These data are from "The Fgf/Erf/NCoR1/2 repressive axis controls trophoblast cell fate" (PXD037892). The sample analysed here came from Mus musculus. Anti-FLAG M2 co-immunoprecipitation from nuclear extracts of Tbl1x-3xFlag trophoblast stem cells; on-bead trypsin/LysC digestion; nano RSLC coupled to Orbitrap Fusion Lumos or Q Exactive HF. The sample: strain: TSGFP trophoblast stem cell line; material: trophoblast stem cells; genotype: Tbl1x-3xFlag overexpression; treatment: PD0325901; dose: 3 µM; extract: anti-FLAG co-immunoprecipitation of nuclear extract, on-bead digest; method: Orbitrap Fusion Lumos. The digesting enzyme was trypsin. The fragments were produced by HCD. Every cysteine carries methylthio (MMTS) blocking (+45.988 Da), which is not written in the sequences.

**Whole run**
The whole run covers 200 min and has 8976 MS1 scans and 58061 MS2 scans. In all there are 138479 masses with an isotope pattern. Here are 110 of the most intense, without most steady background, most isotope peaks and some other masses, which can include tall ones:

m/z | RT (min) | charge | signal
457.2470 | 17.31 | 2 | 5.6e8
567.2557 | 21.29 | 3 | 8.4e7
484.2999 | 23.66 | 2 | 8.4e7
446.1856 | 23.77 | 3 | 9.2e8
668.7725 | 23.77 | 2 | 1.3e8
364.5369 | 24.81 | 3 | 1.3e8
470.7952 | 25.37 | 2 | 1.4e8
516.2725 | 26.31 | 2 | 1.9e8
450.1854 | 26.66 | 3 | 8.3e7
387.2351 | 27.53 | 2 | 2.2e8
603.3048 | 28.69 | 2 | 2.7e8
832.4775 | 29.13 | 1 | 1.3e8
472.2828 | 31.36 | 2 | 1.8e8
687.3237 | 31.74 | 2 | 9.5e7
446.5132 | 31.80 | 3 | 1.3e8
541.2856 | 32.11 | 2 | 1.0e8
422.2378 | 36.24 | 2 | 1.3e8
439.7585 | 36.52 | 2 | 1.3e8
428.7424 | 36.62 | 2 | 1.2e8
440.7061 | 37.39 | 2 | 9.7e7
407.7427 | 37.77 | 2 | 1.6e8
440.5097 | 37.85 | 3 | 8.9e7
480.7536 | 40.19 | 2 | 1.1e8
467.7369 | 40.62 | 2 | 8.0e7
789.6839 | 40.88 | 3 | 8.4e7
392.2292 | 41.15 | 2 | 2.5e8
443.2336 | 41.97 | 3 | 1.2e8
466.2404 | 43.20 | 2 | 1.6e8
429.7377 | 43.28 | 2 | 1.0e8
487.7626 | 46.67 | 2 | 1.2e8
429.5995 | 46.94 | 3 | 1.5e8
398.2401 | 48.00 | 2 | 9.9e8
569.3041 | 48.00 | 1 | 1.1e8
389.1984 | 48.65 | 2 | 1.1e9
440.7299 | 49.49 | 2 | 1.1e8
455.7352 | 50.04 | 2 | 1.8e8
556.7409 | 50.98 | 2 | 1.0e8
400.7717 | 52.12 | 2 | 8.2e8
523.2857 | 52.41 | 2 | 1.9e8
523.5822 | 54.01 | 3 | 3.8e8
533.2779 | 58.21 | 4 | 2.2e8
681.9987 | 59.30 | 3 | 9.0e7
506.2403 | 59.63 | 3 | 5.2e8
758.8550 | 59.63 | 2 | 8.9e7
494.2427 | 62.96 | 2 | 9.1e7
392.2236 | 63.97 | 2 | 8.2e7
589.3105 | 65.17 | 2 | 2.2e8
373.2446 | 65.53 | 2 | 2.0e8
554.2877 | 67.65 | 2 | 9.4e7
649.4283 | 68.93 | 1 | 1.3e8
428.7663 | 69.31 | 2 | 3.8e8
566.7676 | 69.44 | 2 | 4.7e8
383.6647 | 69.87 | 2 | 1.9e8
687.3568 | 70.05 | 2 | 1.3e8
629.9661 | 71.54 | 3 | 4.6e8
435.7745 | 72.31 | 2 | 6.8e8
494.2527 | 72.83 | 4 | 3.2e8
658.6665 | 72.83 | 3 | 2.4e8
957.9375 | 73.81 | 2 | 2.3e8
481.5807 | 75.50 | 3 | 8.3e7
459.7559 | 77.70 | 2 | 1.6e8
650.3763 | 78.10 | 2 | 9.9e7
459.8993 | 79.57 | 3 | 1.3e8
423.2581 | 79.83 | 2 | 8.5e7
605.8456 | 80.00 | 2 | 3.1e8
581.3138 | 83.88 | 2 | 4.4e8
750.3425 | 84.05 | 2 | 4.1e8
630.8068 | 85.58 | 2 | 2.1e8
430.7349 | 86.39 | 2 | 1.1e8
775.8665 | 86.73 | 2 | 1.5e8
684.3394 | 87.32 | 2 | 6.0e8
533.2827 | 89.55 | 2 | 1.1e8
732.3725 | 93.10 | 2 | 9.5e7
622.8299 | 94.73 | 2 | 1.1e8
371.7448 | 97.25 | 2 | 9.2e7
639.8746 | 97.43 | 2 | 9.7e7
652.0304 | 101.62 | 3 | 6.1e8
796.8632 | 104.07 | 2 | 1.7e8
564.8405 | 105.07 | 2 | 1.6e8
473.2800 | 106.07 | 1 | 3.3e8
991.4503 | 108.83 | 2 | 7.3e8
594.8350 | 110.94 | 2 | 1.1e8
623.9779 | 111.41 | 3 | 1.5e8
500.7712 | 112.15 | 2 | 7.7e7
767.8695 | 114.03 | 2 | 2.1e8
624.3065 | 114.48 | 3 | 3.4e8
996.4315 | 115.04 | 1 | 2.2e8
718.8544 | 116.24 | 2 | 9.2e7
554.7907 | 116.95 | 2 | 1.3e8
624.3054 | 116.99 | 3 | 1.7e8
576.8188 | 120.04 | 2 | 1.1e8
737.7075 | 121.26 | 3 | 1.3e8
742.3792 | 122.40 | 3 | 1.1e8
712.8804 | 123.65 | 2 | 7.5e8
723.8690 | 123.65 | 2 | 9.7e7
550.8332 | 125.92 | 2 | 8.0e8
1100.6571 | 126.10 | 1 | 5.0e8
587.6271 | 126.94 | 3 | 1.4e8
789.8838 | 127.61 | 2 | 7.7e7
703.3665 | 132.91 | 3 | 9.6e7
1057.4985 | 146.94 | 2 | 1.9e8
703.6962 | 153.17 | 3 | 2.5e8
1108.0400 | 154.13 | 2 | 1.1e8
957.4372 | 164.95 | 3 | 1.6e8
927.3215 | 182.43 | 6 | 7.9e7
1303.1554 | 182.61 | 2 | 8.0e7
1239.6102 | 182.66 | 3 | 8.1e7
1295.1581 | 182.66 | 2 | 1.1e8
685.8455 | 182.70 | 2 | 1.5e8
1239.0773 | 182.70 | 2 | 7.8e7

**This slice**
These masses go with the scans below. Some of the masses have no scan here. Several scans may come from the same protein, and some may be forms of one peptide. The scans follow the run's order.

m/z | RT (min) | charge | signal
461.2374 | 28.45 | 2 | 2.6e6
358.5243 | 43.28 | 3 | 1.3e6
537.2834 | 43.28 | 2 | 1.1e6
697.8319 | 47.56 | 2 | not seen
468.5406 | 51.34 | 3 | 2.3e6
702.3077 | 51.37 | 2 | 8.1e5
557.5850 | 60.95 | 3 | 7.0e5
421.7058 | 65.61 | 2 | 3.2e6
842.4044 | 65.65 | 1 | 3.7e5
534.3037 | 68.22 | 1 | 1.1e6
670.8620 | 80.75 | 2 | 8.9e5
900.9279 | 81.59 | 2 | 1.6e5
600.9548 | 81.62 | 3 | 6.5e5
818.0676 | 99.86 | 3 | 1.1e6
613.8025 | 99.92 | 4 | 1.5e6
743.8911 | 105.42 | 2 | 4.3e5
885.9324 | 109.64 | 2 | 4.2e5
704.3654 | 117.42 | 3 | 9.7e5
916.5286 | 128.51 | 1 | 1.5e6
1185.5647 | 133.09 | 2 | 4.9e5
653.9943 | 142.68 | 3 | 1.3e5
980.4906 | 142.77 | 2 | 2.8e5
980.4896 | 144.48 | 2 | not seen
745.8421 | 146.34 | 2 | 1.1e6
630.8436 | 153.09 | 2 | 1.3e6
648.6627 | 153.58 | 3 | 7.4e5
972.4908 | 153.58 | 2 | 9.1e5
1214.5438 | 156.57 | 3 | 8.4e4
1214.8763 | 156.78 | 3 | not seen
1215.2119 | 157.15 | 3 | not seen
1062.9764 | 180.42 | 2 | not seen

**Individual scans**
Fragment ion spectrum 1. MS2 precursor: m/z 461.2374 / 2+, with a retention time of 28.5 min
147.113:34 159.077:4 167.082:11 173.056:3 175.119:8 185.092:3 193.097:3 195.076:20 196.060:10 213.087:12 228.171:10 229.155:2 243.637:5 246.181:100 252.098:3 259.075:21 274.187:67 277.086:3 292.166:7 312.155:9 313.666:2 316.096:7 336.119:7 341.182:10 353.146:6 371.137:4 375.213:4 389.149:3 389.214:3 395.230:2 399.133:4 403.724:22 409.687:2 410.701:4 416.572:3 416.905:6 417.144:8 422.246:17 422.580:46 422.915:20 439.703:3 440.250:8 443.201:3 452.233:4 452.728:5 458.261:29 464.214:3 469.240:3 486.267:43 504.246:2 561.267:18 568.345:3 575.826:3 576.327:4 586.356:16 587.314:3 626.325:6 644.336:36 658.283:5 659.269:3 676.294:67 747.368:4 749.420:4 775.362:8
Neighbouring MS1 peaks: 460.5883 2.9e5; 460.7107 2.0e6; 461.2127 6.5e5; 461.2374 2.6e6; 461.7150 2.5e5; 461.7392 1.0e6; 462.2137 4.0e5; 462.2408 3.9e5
Peak labels:
y1	147.113
y2	246.181
y4	458.261
y5	586.356
y6	749.420
y6(2+)	375.213
y7(2+)	403.724
b2	173.056
b3	336.119
b4	464.214
b5	561.267
b6	676.294
b7	775.362
y2-H2O	228.171
y2-NH3	229.155
y4-H2O	440.250
y5-H2O	568.345
b6-H2O	658.283
b6-NH3	659.269
a7	747.368
p-H2O(2+)	452.233
p-NH3(2+)	452.728
int. PD-CO	185.092
int. PD	213.087
int. YK	292.166
int. PDV	312.155
int. KPD	341.182
int. YKPD	504.246
Likeliest peptide: DGYKPDVK
ID confidence: 99%
Close rivals: none close
Further peaks fit a co-eluting peptide: EM[Oxidation]GTPDVR, charge 2, m/z 460.71; its peaks: y1 175.119, y2 274.187, b2 277.086, y3 389.214, y4 486.267, y5 587.314, y6 644.336

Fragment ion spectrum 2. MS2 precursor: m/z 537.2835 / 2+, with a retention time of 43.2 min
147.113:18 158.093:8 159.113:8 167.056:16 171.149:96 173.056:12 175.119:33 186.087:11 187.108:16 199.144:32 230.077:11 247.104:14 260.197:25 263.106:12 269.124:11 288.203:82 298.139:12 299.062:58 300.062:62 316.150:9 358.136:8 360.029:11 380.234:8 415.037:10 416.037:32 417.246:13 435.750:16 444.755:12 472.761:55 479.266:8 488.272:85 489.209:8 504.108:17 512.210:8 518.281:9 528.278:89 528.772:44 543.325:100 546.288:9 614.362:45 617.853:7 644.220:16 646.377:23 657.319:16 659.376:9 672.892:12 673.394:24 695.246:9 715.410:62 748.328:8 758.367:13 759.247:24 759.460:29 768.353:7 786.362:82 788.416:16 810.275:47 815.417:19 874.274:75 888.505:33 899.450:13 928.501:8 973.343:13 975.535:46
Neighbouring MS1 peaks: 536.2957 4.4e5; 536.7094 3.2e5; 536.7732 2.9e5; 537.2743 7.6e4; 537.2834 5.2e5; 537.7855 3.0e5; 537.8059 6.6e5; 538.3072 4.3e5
Peak labels:
y1	175.119
y2	288.203
y3	417.246
y4	546.288
y5	659.376
y6	788.416
y7(2+)	472.761
b4	528.278
b5	657.319
b6	786.362
b7	899.450
y1-NH3	158.093
b2-NH3	269.124
b6-H2O	768.353
a6	758.367
p-NH3(2+)	528.772
Likeliest peptide: ERELEEIR
ID confidence: 99%
Close rivals: none close
Further peaks fit a co-eluting peptide: VSELKEELK, charge 2, m/z 537.81; its peaks: y1 147.113, b2 187.108, y2 260.197, b3 316.150, y4 518.281, y5 646.377, y6 759.460, b7 815.417, y7 888.505, b8 928.501, y8 975.535

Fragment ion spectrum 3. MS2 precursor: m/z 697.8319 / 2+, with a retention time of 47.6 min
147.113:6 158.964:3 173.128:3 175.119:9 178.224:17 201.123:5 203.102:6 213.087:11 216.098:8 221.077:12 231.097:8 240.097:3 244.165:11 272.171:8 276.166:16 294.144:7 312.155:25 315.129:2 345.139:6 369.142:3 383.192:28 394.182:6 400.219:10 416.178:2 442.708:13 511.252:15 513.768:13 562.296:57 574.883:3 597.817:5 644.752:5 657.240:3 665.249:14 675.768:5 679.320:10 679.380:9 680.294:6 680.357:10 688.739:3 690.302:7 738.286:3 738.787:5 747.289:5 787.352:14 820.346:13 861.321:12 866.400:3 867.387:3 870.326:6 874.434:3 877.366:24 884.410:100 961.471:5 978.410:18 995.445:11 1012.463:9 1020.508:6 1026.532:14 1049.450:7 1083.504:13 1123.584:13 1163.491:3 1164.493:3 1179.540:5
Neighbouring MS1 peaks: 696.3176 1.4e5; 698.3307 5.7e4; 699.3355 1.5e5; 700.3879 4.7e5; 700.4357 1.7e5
Peak labels:
y1	175.119
y2	276.166
y6	690.302
y7	787.352
y7(2+)	394.182
y8	884.410
y8(2+)	442.708
y9	1012.463
y10	1083.504
b2	213.087
b3	312.155
b4	383.192
b5	511.252
y8-H2O	866.400
y8-NH3	867.387
y9-NH3	995.445
b3-H2O	294.144
Likeliest peptide: DPVAQPPPSDDTR
ID confidence: 99%
Close rivals: none close
Further peaks fit a co-eluting peptide: TENATGPSSCPQR, charge 2, m/z 697.30; its peaks: b2 231.097, b3 345.139, b4 416.178, y7 820.346, y8 877.366, y9 978.410, y10 1049.450, y11 1163.491

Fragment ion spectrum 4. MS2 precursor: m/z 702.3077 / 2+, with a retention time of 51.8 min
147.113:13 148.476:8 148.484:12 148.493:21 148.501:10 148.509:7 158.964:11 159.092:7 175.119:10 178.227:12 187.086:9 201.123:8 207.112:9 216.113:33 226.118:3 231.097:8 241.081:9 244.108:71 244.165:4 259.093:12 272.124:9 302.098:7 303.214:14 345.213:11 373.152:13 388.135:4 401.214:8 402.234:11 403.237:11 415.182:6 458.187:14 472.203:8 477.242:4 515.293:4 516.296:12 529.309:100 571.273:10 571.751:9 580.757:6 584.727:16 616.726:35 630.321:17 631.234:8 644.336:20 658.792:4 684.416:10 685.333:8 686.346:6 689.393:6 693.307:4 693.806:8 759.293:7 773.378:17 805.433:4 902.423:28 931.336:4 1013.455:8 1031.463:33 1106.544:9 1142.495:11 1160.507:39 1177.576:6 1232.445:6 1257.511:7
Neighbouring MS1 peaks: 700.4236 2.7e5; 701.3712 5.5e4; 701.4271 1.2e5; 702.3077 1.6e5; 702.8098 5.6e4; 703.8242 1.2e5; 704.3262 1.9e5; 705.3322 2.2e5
Peak labels:
y1	147.113
y2	303.214
y4	529.309
y5	644.336
y6	773.378
y7	902.423
y8	1031.463
y9	1160.507
y9(2+)	580.757
b2	244.108
b3	373.152
b5	631.234
b10	1257.511
y8-H2O	1013.455
y9-H2O	1142.495
y9-H2O(2+)	571.751
a2	216.113
p-H2O(2+)	693.307
int. EE-CO	231.097
int. EE-H2O	241.081
int. EE	259.093
int. EEE	388.135
imm. W	159.092
Likeliest peptide: GWEEEEDPERK
ID confidence: 99%
Close rivals: none close

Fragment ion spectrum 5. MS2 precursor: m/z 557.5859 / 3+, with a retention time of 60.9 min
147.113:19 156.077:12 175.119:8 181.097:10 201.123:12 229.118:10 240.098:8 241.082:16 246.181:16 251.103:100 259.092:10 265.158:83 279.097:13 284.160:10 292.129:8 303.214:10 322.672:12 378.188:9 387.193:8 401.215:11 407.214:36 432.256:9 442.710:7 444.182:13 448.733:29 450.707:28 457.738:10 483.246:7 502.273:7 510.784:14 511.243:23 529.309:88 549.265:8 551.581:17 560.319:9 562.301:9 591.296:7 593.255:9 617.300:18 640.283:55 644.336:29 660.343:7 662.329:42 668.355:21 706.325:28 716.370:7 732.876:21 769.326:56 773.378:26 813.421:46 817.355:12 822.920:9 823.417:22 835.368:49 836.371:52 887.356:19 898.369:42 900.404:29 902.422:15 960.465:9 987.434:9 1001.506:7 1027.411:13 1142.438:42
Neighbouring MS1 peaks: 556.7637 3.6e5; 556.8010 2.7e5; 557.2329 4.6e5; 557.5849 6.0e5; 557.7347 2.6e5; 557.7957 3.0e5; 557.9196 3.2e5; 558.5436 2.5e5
Compared with scan 4, this peptide measures about 267.14 Da heavier. Recurring here: scan 4's y1, y2, y4, y5, y6 and y7. Shifted by that mass: that scan's b2 to 511.243 (b4 here), b3 to 640.283 (b5 here), b5 to 898.369 (b7 here).
Peak labels:
y1	147.113
y2	303.214
y3	432.256
y4	529.309
y4(2+)	265.158
y5	644.336
y5(2+)	322.672
y6	773.378
y6(2+)	387.193
y7	902.422
b4	511.243
b5	640.283
b6	769.326
b7	898.369
b8	1027.411
b9	1142.438
y6-H2O(2+)	378.188
y7-H2O(2+)	442.710
a4	483.246
p-H2O(3+)	551.581
int. EE-H2O	241.082
int. EE	259.092
Likeliest peptide: [Gln->pyro-Glu]-QRGWEEEEDPERK
ID confidence: 99%
Close rivals: none close

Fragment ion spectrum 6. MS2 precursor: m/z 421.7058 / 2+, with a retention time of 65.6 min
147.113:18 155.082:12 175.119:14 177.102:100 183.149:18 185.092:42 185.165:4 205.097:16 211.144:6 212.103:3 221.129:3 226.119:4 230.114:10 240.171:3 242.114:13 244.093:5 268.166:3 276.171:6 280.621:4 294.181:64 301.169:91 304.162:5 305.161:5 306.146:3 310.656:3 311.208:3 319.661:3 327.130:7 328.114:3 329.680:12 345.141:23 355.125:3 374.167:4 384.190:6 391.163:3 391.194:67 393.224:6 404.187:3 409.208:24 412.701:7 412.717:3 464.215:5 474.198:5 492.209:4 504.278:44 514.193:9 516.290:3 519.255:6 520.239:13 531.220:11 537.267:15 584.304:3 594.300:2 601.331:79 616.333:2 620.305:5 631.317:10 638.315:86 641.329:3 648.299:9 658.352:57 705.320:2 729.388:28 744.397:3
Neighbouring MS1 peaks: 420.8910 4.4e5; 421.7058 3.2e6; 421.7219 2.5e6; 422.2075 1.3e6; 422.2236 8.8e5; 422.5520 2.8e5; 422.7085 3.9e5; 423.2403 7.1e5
Peak labels:
y1	147.113
y2	294.181
y3	409.208
y4	537.267
y5	638.315
y5(2+)	319.661
b2	205.097
b3	306.146
y2-H2O	276.171
y3-H2O	391.194
y4-H2O	519.255
y4-NH3	520.239
y5-H2O	620.305
y5-H2O(2+)	310.656
y6-H2O(2+)	384.190
b5-H2O	531.220
a2	177.102
p-H2O(2+)	412.701
int. TQ-H2O	212.103
int. TQ	230.114
int. QD	244.093
int. TQD-H2O	327.130
int. TQD	345.141
int. QDF	391.163
int. FTQD	492.209
Likeliest peptide: GFTQDFK
ID confidence: 99%
Close rivals: none close

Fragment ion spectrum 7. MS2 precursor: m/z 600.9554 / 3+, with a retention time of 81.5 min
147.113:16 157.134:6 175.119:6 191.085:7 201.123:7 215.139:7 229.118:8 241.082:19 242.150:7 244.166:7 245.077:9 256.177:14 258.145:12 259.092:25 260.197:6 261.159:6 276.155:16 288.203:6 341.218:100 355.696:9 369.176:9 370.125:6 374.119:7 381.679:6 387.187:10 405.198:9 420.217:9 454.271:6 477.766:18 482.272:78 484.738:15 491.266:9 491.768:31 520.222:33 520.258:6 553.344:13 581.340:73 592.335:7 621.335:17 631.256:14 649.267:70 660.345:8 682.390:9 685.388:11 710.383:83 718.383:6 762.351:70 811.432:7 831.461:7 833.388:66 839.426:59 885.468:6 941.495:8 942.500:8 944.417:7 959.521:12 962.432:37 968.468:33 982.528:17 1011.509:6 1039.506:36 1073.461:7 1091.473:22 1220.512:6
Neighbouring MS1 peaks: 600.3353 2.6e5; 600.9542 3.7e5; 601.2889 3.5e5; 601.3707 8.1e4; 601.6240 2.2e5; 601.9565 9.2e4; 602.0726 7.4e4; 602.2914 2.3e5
Peak labels:
y1	147.113
y2	276.155
y3	405.198
y4	520.222
y5	649.267
y6	762.351
y6(2+)	381.679
y7	833.388
y8	962.432
y9	1091.473
y10	1220.512
b2	256.177
b4	482.272
b5	581.340
b6	710.383
b6(2+)	355.696
b7	839.426
b7(2+)	420.217
b8	968.468
b8(2+)	484.738
b9	1039.506
b9(2+)	520.258
y2-H2O	258.145
y3-H2O	387.187
y5-H2O	631.256
y8-H2O	944.417
y9-H2O	1073.461
a5	553.344
a6	682.390
a7	811.432
a9	1011.509
int. EV-CO	201.123
int. EV	229.118
int. EE-H2O	241.082
int. ED	245.077
int. EE	259.092
int. EDE	374.119
Likeliest peptide: RVPEVEEEALEDEEK
ID confidence: 99%
Close rivals: none close

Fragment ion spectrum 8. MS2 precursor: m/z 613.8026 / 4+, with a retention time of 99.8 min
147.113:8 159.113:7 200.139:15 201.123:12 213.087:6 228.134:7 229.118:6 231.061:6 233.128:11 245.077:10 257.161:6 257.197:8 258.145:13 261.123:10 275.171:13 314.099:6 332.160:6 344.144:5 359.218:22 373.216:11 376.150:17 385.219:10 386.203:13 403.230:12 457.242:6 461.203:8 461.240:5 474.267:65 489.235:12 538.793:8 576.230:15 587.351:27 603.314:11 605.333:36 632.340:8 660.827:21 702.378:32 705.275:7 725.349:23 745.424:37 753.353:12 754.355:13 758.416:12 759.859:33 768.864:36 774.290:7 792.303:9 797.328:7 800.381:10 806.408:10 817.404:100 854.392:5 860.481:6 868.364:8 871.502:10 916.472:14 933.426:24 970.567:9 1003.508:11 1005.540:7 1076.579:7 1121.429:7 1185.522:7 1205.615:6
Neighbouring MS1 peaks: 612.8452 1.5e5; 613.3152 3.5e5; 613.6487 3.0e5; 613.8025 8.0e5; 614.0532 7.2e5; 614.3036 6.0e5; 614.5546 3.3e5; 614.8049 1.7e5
Peak labels:
y1	147.113
y2	275.171
y3	403.230
y4	474.267
y5	587.351
y6	702.378
y7	817.404
y8	916.472
y9	1003.508
y15(2+)	854.392
b2	257.197
b5	632.340
b6	745.424
b6(2+)	373.216
b8	1005.540
b9	1076.579
b9(2+)	538.793
b10	1205.615
b10(2+)	603.314
b11(2+)	660.827
b12(2+)	725.349
b13(2+)	768.864
b16(2+)	933.426
y2-H2O	257.161
y2-NH3	258.145
y3-H2O	385.219
y3-NH3	386.203
y4-NH3	457.242
y7-NH3	800.381
b13-H2O(2+)	759.859
int. DL-CO	201.123
int. PD	213.087
int. DL	229.118
int. DD	231.061
int. PY-CO	233.128
int. ED	245.077
int. PY	261.123
int. PYA	332.160
int. DDL	344.144
int. PDY	376.150
int. PYAE	461.203
int. PDYL	489.235
int. PYAED	576.230
int. PYAEDE	705.275
Likeliest peptide: KKPDYLPYAEDESVDDLAQQK
ID confidence: 99%
Close rivals: none close

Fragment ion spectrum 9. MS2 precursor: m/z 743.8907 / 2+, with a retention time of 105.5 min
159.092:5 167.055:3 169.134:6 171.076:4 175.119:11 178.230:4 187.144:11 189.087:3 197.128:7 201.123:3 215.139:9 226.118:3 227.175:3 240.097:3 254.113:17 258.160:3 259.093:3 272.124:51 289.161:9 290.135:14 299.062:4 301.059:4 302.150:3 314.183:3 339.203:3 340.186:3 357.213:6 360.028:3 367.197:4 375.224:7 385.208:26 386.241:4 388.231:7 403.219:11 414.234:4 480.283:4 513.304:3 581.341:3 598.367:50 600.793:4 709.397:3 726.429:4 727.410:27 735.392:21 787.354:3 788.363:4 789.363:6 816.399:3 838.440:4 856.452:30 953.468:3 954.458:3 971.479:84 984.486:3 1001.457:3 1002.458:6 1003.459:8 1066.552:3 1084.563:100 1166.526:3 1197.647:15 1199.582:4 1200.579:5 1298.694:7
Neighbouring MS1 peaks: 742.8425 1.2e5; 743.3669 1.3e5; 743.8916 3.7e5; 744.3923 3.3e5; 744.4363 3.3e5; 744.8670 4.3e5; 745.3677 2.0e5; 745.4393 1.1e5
Peak labels:
y1	175.119
y2	289.161
y3	388.231
y5	598.367
y6	727.410
y7	856.452
y8	971.479
y9	1084.563
y10	1197.647
y11	1298.694
b2	189.087
b3	290.135
b4	403.219
y5-NH3	581.341
y6-H2O	709.397
y7-H2O	838.440
y8-H2O	953.468
y8-NH3	954.458
y9-H2O	1066.552
b2-H2O	171.076
b3-H2O	272.124
b4-H2O	385.208
a4	375.224
int. TI-CO	187.144
int. TI-H2O	197.128
int. TI	215.139
int. IL	227.175
int. EE	259.093
int. EPI	340.186
Likeliest peptide: STTILDEEPIVNR
ID confidence: 99%
Close rivals: none close

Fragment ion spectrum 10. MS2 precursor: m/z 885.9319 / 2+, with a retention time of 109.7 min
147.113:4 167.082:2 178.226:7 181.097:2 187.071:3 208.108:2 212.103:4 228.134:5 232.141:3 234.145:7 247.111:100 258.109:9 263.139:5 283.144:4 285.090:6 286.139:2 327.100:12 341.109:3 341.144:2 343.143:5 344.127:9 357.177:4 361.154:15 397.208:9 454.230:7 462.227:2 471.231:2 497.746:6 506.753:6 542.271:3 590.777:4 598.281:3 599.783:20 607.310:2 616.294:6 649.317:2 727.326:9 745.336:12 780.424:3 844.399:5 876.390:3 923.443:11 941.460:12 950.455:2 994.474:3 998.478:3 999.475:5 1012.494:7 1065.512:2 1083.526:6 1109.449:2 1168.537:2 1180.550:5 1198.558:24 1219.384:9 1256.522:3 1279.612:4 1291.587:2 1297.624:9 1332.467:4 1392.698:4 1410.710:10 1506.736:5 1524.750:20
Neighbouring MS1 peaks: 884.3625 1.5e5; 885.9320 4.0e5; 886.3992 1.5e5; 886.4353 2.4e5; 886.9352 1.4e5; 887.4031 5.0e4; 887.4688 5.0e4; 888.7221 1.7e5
Peak labels:
y2	247.111
y3	361.154
b3	258.109
b6	616.294
b7	745.336
b9	941.460
b9(2+)	471.231
b10	1012.494
b10(2+)	506.753
b11	1083.526
b11(2+)	542.271
b12	1198.558
b12(2+)	599.783
b13	1297.624
b13(2+)	649.317
b14	1410.710
b15	1524.750
y3-H2O	343.143
y3-NH3	344.127
b4-H2O	341.144
b6-H2O	598.281
b7-H2O	727.326
b9-H2O	923.443
b9-H2O(2+)	462.227
b10-H2O	994.474
b10-H2O(2+)	497.746
b11-H2O	1065.512
b12-H2O	1180.550
b12-H2O(2+)	590.777
b13-H2O	1279.612
b14-H2O	1392.698
b15-H2O	1506.736
int. AD	187.071
int. NP	212.103
int. IN	228.134
int. ADV	286.139
int. VAAD	357.177
int. EPVA	397.208
int. PVAAD	454.230
Likeliest peptide: EAGTKEEPVAADVINPM
ID confidence: 99%
Close rivals: none close

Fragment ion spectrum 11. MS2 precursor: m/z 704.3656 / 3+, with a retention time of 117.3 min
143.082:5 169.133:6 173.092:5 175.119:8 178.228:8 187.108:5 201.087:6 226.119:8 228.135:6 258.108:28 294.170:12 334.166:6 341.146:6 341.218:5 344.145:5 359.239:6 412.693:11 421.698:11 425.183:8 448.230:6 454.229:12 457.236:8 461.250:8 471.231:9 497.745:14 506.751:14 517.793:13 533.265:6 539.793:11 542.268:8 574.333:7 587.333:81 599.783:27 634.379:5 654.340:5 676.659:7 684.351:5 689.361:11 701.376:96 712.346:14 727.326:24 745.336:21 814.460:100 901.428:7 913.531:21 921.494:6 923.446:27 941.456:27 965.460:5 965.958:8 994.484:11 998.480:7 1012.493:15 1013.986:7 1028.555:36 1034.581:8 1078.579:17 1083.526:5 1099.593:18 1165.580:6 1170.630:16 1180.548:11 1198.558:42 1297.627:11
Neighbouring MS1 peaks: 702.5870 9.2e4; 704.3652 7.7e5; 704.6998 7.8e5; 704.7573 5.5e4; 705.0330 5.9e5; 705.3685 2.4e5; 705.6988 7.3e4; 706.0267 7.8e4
Compared with scan 10, this peptide measures about 340.23 Da heavier. Shared peaks include that scan's b9(2+), b10, b10(2+), b11, b11(2+), b12, b12(2+) and b13. Shifted by that mass: that scan's y2 to 587.333 (y5 here), y3 to 701.376 (y6 here).
Peak labels:
y1	175.119
y3	359.239
y5	587.333
y5(2+)	294.170
y6	701.376
y7	814.460
y8	913.531
y9	1028.555
y10	1099.593
y11	1170.630
b2	201.087
b3	258.108
b7	745.336
b8(2+)	421.698
b9	941.456
b9(2+)	471.231
b10	1012.493
b10(2+)	506.751
b11	1083.526
b11(2+)	542.268
b12	1198.558
b12(2+)	599.783
b13	1297.627
y6-NH3	684.351
b4-H2O	341.146
b7-H2O	727.326
b8-H2O(2+)	412.693
b9-H2O	923.446
b10-H2O	994.484
b10-H2O(2+)	497.745
b11-H2O(2+)	533.265
b12-H2O	1180.548
a2	173.092
int. AA	143.082
int. IN	228.135
int. PVAAD	454.229
Likeliest peptide: EAGTKEEPVAADVINPMALR
ID confidence: 99%
Close rivals: none close

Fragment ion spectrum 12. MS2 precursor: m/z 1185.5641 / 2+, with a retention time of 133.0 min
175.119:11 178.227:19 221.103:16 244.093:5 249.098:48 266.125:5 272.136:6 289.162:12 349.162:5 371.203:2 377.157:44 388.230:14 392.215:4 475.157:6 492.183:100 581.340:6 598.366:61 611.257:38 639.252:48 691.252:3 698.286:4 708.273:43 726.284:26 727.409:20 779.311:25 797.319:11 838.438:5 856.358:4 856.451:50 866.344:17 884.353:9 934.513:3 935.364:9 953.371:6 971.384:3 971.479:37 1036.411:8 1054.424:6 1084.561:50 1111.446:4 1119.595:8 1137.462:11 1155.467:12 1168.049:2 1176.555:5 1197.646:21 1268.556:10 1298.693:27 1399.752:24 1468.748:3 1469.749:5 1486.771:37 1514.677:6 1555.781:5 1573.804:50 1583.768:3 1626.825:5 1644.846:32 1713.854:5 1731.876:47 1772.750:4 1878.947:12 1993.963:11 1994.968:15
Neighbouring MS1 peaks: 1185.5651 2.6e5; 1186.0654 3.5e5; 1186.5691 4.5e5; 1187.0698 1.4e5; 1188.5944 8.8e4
Relative to scan 9, this peptide measures about 883.35 Da heavier. Recurring here: that scan's y3, y5, y6, y7, y8, y9, y10 and y11.
Peak labels:
y1	175.119
y2	289.162
y3	388.230
y5	598.366
y6	727.409
y7	856.451
y8	971.479
y9	1084.561
y10	1197.646
y11	1298.693
y12	1399.752
y13	1486.771
y14	1573.804
y15	1644.846
y16	1731.876
y17	1878.947
y18	1993.963
b2	249.098
b3	377.157
b4	492.183
b5	639.252
b6	726.284
b7	797.319
b8	884.353
b9	971.384
b14	1514.677
b16	1772.750
y2-NH3	272.136
y3-NH3	371.203
y5-NH3	581.340
y7-H2O	838.438
y13-NH3	1469.749
y14-H2O	1555.781
y15-H2O	1626.825
y16-H2O	1713.854
b4-NH3	475.157
b6-H2O	708.273
b7-H2O	779.311
b8-H2O	866.344
b9-H2O	953.371
b10-H2O	1054.424
b11-H2O	1155.467
b12-H2O	1268.556
a2	221.103
a3	349.162
a5	611.257
a6	698.286
a8	856.358
p-H2O(2+)	1176.555
int. QD	244.093
int. HQ	266.125
y18 iso1	1994.968
Likeliest peptide: [Gln->pyro-Glu]-QHQDFSASSTTILDEEPIVNR
ID confidence: 99%
Close rivals: none close

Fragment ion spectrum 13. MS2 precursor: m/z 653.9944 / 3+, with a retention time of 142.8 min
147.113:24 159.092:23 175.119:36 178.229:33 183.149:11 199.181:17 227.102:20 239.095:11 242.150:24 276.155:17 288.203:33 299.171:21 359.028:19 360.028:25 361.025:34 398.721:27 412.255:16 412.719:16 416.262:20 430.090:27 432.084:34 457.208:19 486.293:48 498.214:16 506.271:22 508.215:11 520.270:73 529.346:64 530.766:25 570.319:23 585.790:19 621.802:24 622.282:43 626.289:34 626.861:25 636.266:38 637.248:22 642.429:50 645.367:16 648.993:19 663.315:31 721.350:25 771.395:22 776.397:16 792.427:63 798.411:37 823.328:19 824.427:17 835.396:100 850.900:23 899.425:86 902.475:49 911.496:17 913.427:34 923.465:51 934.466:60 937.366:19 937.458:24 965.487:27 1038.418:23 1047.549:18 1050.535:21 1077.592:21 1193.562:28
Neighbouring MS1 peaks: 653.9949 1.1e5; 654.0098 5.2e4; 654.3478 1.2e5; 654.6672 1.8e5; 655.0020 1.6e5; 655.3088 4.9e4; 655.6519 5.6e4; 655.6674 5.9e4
Peak labels:
y1	147.113
y5	622.282
y6	721.350
y7	835.396
y8	934.466
y9	1047.549
b9	913.427
y7-CH4SO	771.395
Likeliest peptide: GVLQDGEDVLVNVNM[Oxidation]VDK
ID confidence: 90%
Close rivals: none close
Further peaks fit a co-eluting peptide: RLDLFQEHMFEVLER, charge 3, m/z 654.67; its peaks: y1 175.119, b5 645.367, y6 792.427, b7 902.475, y7 923.465

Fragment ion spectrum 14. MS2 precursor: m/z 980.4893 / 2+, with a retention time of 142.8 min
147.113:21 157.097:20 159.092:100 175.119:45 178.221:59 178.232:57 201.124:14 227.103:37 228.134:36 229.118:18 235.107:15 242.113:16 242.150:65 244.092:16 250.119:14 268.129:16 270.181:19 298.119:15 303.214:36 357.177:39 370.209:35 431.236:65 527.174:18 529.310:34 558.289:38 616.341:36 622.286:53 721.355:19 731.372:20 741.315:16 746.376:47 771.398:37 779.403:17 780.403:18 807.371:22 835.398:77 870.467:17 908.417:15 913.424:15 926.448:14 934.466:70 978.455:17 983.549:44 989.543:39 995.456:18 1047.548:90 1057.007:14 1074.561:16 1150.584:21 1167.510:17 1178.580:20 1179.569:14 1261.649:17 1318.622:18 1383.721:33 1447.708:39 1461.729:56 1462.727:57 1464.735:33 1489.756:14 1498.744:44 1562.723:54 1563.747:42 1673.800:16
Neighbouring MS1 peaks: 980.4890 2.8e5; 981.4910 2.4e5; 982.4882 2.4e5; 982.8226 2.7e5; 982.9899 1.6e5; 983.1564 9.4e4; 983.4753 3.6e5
The same neutral mass as scan 13, at another charge and at about the same time. The peaks in common include scan 13's b9, y1, y5, y6, y7, y8 and y9.
Peak labels:
y1	147.113
y5	622.286
y6	721.355
y7	835.398
y8	934.466
y9	1047.548
y11	1261.649
y13	1447.708
y14	1562.723
b2	157.097
b3	270.181
b9	913.424
y5-CH4SO	558.289
y7-CH4SO	771.398
y8-CH4SO	870.467
y9-CH4SO	983.549
y14-CH4SO	1498.744
int. LQD	357.177
Likeliest peptide: GVLQDGEDVLVNVNM[Oxidation]VDK
ID confidence: 99%
Close rivals: none close

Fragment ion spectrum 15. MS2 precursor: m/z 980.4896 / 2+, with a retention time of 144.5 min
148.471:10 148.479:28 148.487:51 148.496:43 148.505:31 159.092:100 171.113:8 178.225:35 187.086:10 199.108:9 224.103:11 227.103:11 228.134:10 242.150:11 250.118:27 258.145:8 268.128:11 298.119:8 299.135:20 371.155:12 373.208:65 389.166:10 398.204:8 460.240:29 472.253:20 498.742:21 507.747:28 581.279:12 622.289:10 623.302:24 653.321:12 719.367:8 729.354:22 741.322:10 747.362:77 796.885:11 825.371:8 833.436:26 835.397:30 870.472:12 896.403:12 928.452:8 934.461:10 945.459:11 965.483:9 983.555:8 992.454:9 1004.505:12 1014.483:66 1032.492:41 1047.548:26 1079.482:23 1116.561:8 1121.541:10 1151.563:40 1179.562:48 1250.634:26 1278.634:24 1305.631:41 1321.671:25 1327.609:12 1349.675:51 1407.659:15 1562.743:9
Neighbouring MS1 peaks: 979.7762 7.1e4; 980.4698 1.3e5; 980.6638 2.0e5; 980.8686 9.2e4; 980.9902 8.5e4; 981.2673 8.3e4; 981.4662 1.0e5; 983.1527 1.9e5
The same precursor as scan 14, but 2 min later. Shared peaks include that scan's y5, y7, y8, y9 and y14.
Peak labels:
y5	622.289
y7	835.397
y8	934.461
y9	1047.548
y14	1562.743
y8-CH4SO	870.472
y9-CH4SO	983.555
b9-NH3	896.403
b13-NH3	1321.671
Likeliest peptide: GVLQDGEDVLVNVNM[Oxidation]VDK
ID confidence: 90%
Close rivals: none close

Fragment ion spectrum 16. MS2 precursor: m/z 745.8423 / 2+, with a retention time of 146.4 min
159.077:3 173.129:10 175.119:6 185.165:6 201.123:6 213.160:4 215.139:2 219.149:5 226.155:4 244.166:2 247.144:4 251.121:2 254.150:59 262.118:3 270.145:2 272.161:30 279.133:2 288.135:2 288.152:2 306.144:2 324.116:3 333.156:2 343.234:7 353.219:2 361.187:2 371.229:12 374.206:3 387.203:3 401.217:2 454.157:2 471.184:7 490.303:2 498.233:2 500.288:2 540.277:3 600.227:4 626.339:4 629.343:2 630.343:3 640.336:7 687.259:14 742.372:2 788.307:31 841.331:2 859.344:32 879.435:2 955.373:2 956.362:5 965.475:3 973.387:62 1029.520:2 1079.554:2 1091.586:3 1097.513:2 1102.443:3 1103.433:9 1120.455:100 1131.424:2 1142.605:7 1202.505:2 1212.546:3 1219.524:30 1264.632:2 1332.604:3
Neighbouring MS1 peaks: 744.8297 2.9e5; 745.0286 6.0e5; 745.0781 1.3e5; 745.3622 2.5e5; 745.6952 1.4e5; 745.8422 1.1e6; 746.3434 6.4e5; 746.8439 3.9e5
Peak labels:
y1	175.119
y2	324.116
y3	471.184
y4	600.227
y5	687.259
y6	788.307
y7	859.344
y8	973.387
y9	1120.455
y10	1219.524
y11	1332.604
b2	159.077
b3	272.161
b4	371.229
y3-NH3	454.157
y7-H2O	841.331
y8-H2O	955.373
y8-NH3	956.362
y9-H2O	1102.443
y9-NH3	1103.433
y10-NH3	1202.505
b3-H2O	254.150
b4-H2O	353.219
b5-H2O	500.288
a3	244.166
a4	343.234
int. IV-CO	185.165
int. IV	213.160
int. TI	215.139
int. VF-CO	219.149
int. VF	247.144
int. FN	262.118
int. FNA	333.156
int. VFN	361.187
Likeliest peptide: GTIVFNATSEFCR
ID confidence: 99%
Close rivals: none close

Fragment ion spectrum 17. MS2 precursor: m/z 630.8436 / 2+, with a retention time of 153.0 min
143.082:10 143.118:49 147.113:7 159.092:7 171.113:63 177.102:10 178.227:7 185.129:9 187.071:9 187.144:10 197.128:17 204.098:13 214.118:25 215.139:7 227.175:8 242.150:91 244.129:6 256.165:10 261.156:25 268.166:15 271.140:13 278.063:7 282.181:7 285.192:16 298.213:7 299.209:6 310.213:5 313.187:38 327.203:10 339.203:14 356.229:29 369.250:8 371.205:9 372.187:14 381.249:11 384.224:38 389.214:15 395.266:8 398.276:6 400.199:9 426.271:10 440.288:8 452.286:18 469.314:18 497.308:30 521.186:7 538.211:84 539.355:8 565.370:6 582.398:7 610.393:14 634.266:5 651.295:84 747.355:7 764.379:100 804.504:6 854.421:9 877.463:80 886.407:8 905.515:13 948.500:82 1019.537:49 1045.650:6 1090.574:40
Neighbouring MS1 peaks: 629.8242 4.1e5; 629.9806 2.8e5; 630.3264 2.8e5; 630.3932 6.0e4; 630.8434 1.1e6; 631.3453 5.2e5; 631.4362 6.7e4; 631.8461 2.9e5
Peak labels:
y1	147.113
y2	261.156
y3	389.214
y4	538.211
y5	651.295
y6	764.379
y7	877.463
y8	948.500
y9	1019.537
y10	1090.574
b2	171.113
b3	242.150
b4	313.187
b5	384.224
b6	497.308
b7	610.393
y2-NH3	244.129
y3-H2O	371.205
y3-NH3	372.187
y4-NH3	521.186
y5-NH3	634.266
y6-NH3	747.355
a2	143.118
a4	285.192
a5	356.229
a6	469.314
a7	582.398
int. AA	143.082
int. LA	185.129
int. AAA	214.118
int. LL	227.175
int. LAA	256.165
int. CQ	278.063
int. ALL	298.213
int. LAAA	327.203
int. AALL	369.250
Likeliest peptide: GLAAALLLCQNK
ID confidence: 99%
Close rivals: none close

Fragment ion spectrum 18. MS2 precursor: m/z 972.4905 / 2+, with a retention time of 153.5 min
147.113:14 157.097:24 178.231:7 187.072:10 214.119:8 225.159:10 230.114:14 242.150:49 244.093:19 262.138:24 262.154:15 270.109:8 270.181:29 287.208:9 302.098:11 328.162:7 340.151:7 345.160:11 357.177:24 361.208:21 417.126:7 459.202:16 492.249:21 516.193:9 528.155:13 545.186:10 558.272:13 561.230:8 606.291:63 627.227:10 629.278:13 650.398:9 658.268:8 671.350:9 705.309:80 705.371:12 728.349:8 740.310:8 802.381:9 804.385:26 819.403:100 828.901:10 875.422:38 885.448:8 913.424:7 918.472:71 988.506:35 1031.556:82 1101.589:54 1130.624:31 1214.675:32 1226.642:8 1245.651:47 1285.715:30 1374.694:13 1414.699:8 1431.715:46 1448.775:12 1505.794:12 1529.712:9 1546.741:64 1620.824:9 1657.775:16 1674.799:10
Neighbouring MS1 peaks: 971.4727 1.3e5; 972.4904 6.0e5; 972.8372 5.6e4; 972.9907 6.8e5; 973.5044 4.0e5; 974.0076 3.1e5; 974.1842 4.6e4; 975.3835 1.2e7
Relative to scan 13, this peptide measures about 15.99 Da lighter. The peaks in common include scan 13's b9 and y1. Moved by the same mass: that scan's y5 to 606.291, y7 to 819.403, y8 to 918.472, y9 to 1031.556.
Peak labels:
y1	147.113
y2	262.138
y3	361.208
y4	492.249
y5	606.291
y7	819.403
y8	918.472
y9	1031.556
y10	1130.624
y11	1245.651
y12	1374.694
y13	1431.715
y14	1546.741
y15	1674.799
b2	157.097
b3	270.181
b9	913.424
y7-NH3	802.381
y13-NH3	1414.699
y14-NH3	1529.712
y15-NH3	1657.775
y15-H2O(2+)	828.901
y16-H2O(2+)	885.448
int. GE	187.072
int. VN	214.119
int. LQ	242.150
int. QD	244.093
int. DGE	302.098
int. NVN	328.162
int. VNM	345.160
int. LQD	357.177
int. DGED	417.126
int. NVNM	459.202
Likeliest peptide: GVLQDGEDVLVNVNMVDK
ID confidence: 99%
Close rivals: none close

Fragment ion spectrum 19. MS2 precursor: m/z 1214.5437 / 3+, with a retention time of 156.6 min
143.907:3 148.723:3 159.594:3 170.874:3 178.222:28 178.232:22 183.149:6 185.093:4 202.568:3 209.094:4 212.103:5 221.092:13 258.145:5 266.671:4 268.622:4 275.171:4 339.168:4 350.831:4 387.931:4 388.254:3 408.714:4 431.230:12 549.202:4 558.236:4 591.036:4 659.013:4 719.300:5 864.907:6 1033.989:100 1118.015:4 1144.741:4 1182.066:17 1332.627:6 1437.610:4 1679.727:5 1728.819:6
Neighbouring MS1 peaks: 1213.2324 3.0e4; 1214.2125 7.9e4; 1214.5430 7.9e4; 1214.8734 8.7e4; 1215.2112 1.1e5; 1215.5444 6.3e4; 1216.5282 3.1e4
Peak labels:
y2	275.171
y3	388.254
y11	1332.627
y15	1728.819
y15(2+)	864.907
y19(2+)	1033.989
y2-NH3	258.145
int. SP	185.093
int. PPGS	339.168
Likeliest peptide: VENMDISDEEDGGALPPGSPEGLEEDEAELELQK
ID confidence: 60%
Close rivals: none close

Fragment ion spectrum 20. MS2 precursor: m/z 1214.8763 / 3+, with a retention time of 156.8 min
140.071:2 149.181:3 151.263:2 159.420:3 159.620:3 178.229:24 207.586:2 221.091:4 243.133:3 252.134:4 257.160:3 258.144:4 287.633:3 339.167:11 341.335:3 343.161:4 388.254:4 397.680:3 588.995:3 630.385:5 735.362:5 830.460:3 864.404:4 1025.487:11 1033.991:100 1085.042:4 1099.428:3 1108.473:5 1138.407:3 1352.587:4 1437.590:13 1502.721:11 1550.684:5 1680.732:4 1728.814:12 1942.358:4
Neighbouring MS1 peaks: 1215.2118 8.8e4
Peak labels:
y3	388.254
y5	630.385
y7	830.460
y13	1502.721
y15	1728.814
y19(2+)	1033.991
b3	343.161
y2-H2O	257.160
y2-NH3	258.144
y19-NH3(2+)	1025.487
int. LE	243.133
int. PPG	252.134
int. PPGS	339.167
Likeliest peptide: VENMDISDEEDGGALPPGSPEGLEEDEAELELQK picked at isotope +1
ID confidence: 60%
Close rivals: none close

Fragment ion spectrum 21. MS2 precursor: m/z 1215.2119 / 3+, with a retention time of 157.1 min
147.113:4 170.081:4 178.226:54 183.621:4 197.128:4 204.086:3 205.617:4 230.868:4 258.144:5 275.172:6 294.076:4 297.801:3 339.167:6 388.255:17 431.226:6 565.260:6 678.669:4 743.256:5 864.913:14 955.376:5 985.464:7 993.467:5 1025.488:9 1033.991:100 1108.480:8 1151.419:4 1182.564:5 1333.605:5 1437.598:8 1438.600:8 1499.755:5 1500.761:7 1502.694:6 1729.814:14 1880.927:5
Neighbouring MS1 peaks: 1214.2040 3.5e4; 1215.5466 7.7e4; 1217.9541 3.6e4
Peak labels:
y1	147.113
y2	275.172
y3	388.255
y15(2+)	864.913
y18(2+)	985.464
y19(2+)	1033.991
y2-NH3	258.144
int. PPGS	339.167
int. PPGSPE	565.260
Likeliest peptide: VENMDISDEEDGGALPPGSPEGLEEDEAELELQK picked at isotope +2
ID confidence: 60%
Close rivals: none close

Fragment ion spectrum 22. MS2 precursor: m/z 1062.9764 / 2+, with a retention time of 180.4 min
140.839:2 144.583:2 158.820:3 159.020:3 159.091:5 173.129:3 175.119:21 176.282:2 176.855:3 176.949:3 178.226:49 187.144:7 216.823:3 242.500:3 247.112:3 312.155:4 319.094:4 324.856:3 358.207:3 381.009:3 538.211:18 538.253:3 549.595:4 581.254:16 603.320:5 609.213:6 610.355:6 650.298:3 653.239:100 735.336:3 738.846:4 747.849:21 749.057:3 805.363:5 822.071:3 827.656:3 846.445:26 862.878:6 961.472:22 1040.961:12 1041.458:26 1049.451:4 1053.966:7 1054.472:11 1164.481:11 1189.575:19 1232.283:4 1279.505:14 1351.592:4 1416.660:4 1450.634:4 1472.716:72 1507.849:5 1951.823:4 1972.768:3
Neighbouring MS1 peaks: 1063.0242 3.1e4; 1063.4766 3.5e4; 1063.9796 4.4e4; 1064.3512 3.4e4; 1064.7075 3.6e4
Peak labels:
y1	175.119
y4	603.320
y7	846.445
y8	961.472
y10	1189.575
y12	1472.716
b5	538.211
b6	653.239
b9	1049.451
b10	1164.481
b11	1279.505
a2	187.144
p-H2O(2+)	1053.966
p-NH3(2+)	1054.472
imm. W	159.091
Likeliest peptide: TLGEDDPWLDDTAAWIER and a sodium ion in place of a proton (+21.982 Da), position not fixed by the fragments
ID confidence: 40%
Close rivals: none close

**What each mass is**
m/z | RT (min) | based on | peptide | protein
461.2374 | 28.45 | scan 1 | DGYKPDVK | Sart1
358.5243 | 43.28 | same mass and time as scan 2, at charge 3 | ERELEEIR | Sart1 (or a close relative)
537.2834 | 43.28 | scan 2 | ERELEEIR | Sart1 (or a close relative)
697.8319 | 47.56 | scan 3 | DPVAQPPPSDDTR | Sart1
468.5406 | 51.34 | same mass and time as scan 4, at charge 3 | GWEEEEDPERK | Sart1
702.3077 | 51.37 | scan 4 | GWEEEEDPERK | Sart1
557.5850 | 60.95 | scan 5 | [Gln->pyro-Glu]-QRGWEEEEDPERK | Sart1
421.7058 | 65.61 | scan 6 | GFTQDFK | Sart1
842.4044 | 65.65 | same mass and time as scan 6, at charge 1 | GFTQDFK | Sart1
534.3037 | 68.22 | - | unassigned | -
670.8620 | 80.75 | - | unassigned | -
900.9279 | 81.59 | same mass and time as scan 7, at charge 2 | RVPEVEEEALEDEEK | Sart1
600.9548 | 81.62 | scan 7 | RVPEVEEEALEDEEK | Sart1
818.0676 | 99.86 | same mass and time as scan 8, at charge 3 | KKPDYLPYAEDESVDDLAQQK | Sart1
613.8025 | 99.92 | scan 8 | KKPDYLPYAEDESVDDLAQQK | Sart1
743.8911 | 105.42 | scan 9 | STTILDEEPIVNR | Sart1
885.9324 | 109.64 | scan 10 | EAGTKEEPVAADVINPM | Sart1
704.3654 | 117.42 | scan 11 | EAGTKEEPVAADVINPMALR | Sart1
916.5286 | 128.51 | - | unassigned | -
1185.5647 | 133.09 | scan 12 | [Gln->pyro-Glu]-QHQDFSASSTTILDEEPIVNR | Sart1
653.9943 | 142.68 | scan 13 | GVLQDGEDVLVNVNM[Oxidation]VDK | Sart1
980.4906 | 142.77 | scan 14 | GVLQDGEDVLVNVNM[Oxidation]VDK | Sart1
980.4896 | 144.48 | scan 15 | GVLQDGEDVLVNVNM[Oxidation]VDK | Sart1
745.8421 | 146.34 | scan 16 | GTIVFNATSEFCR | Sart1
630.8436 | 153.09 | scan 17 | GLAAALLLCQNK | Sart1
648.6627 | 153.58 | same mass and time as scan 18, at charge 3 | GVLQDGEDVLVNVNMVDK | Sart1
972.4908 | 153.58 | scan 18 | GVLQDGEDVLVNVNMVDK | Sart1
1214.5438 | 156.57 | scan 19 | VENMDISDEEDGGALPPGSPEGLEEDEAELELQK (uncertain) | Sart1, if the peptide is right
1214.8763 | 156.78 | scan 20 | VENMDISDEEDGGALPPGSPEGLEEDEAELELQK picked at isotope +1 (uncertain) | Sart1, if the peptide is right
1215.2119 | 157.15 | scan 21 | VENMDISDEEDGGALPPGSPEGLEEDEAELELQK picked at isotope +2 (uncertain) | Sart1, if the peptide is right
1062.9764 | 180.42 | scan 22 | TLGEDDPWLDDTAAWIER, carrying a sodium ion in place of a proton (+21.982 Da) at an undetermined site (only a guess) | Sart1, if the peptide is right

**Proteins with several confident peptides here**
- Scans 1, 2, 3, 4, 5, 6, 7, 8, 9, 10, 11, 12, 13, 14, 15, 16, 17 and 18: 15 peptides of U4/U6.U5 tri-snRNP-associated protein 1 (Sart1, Q9Z315). These scans cover residues 143-162, 280-297, 309-329, 362-369, 446-473, 542-567, 622-654, 699-705 and 708-715 of its 806 residues. 1 of the peptides could also come from a close relative. Scans 19, 20, 21 and 22 may belong here too.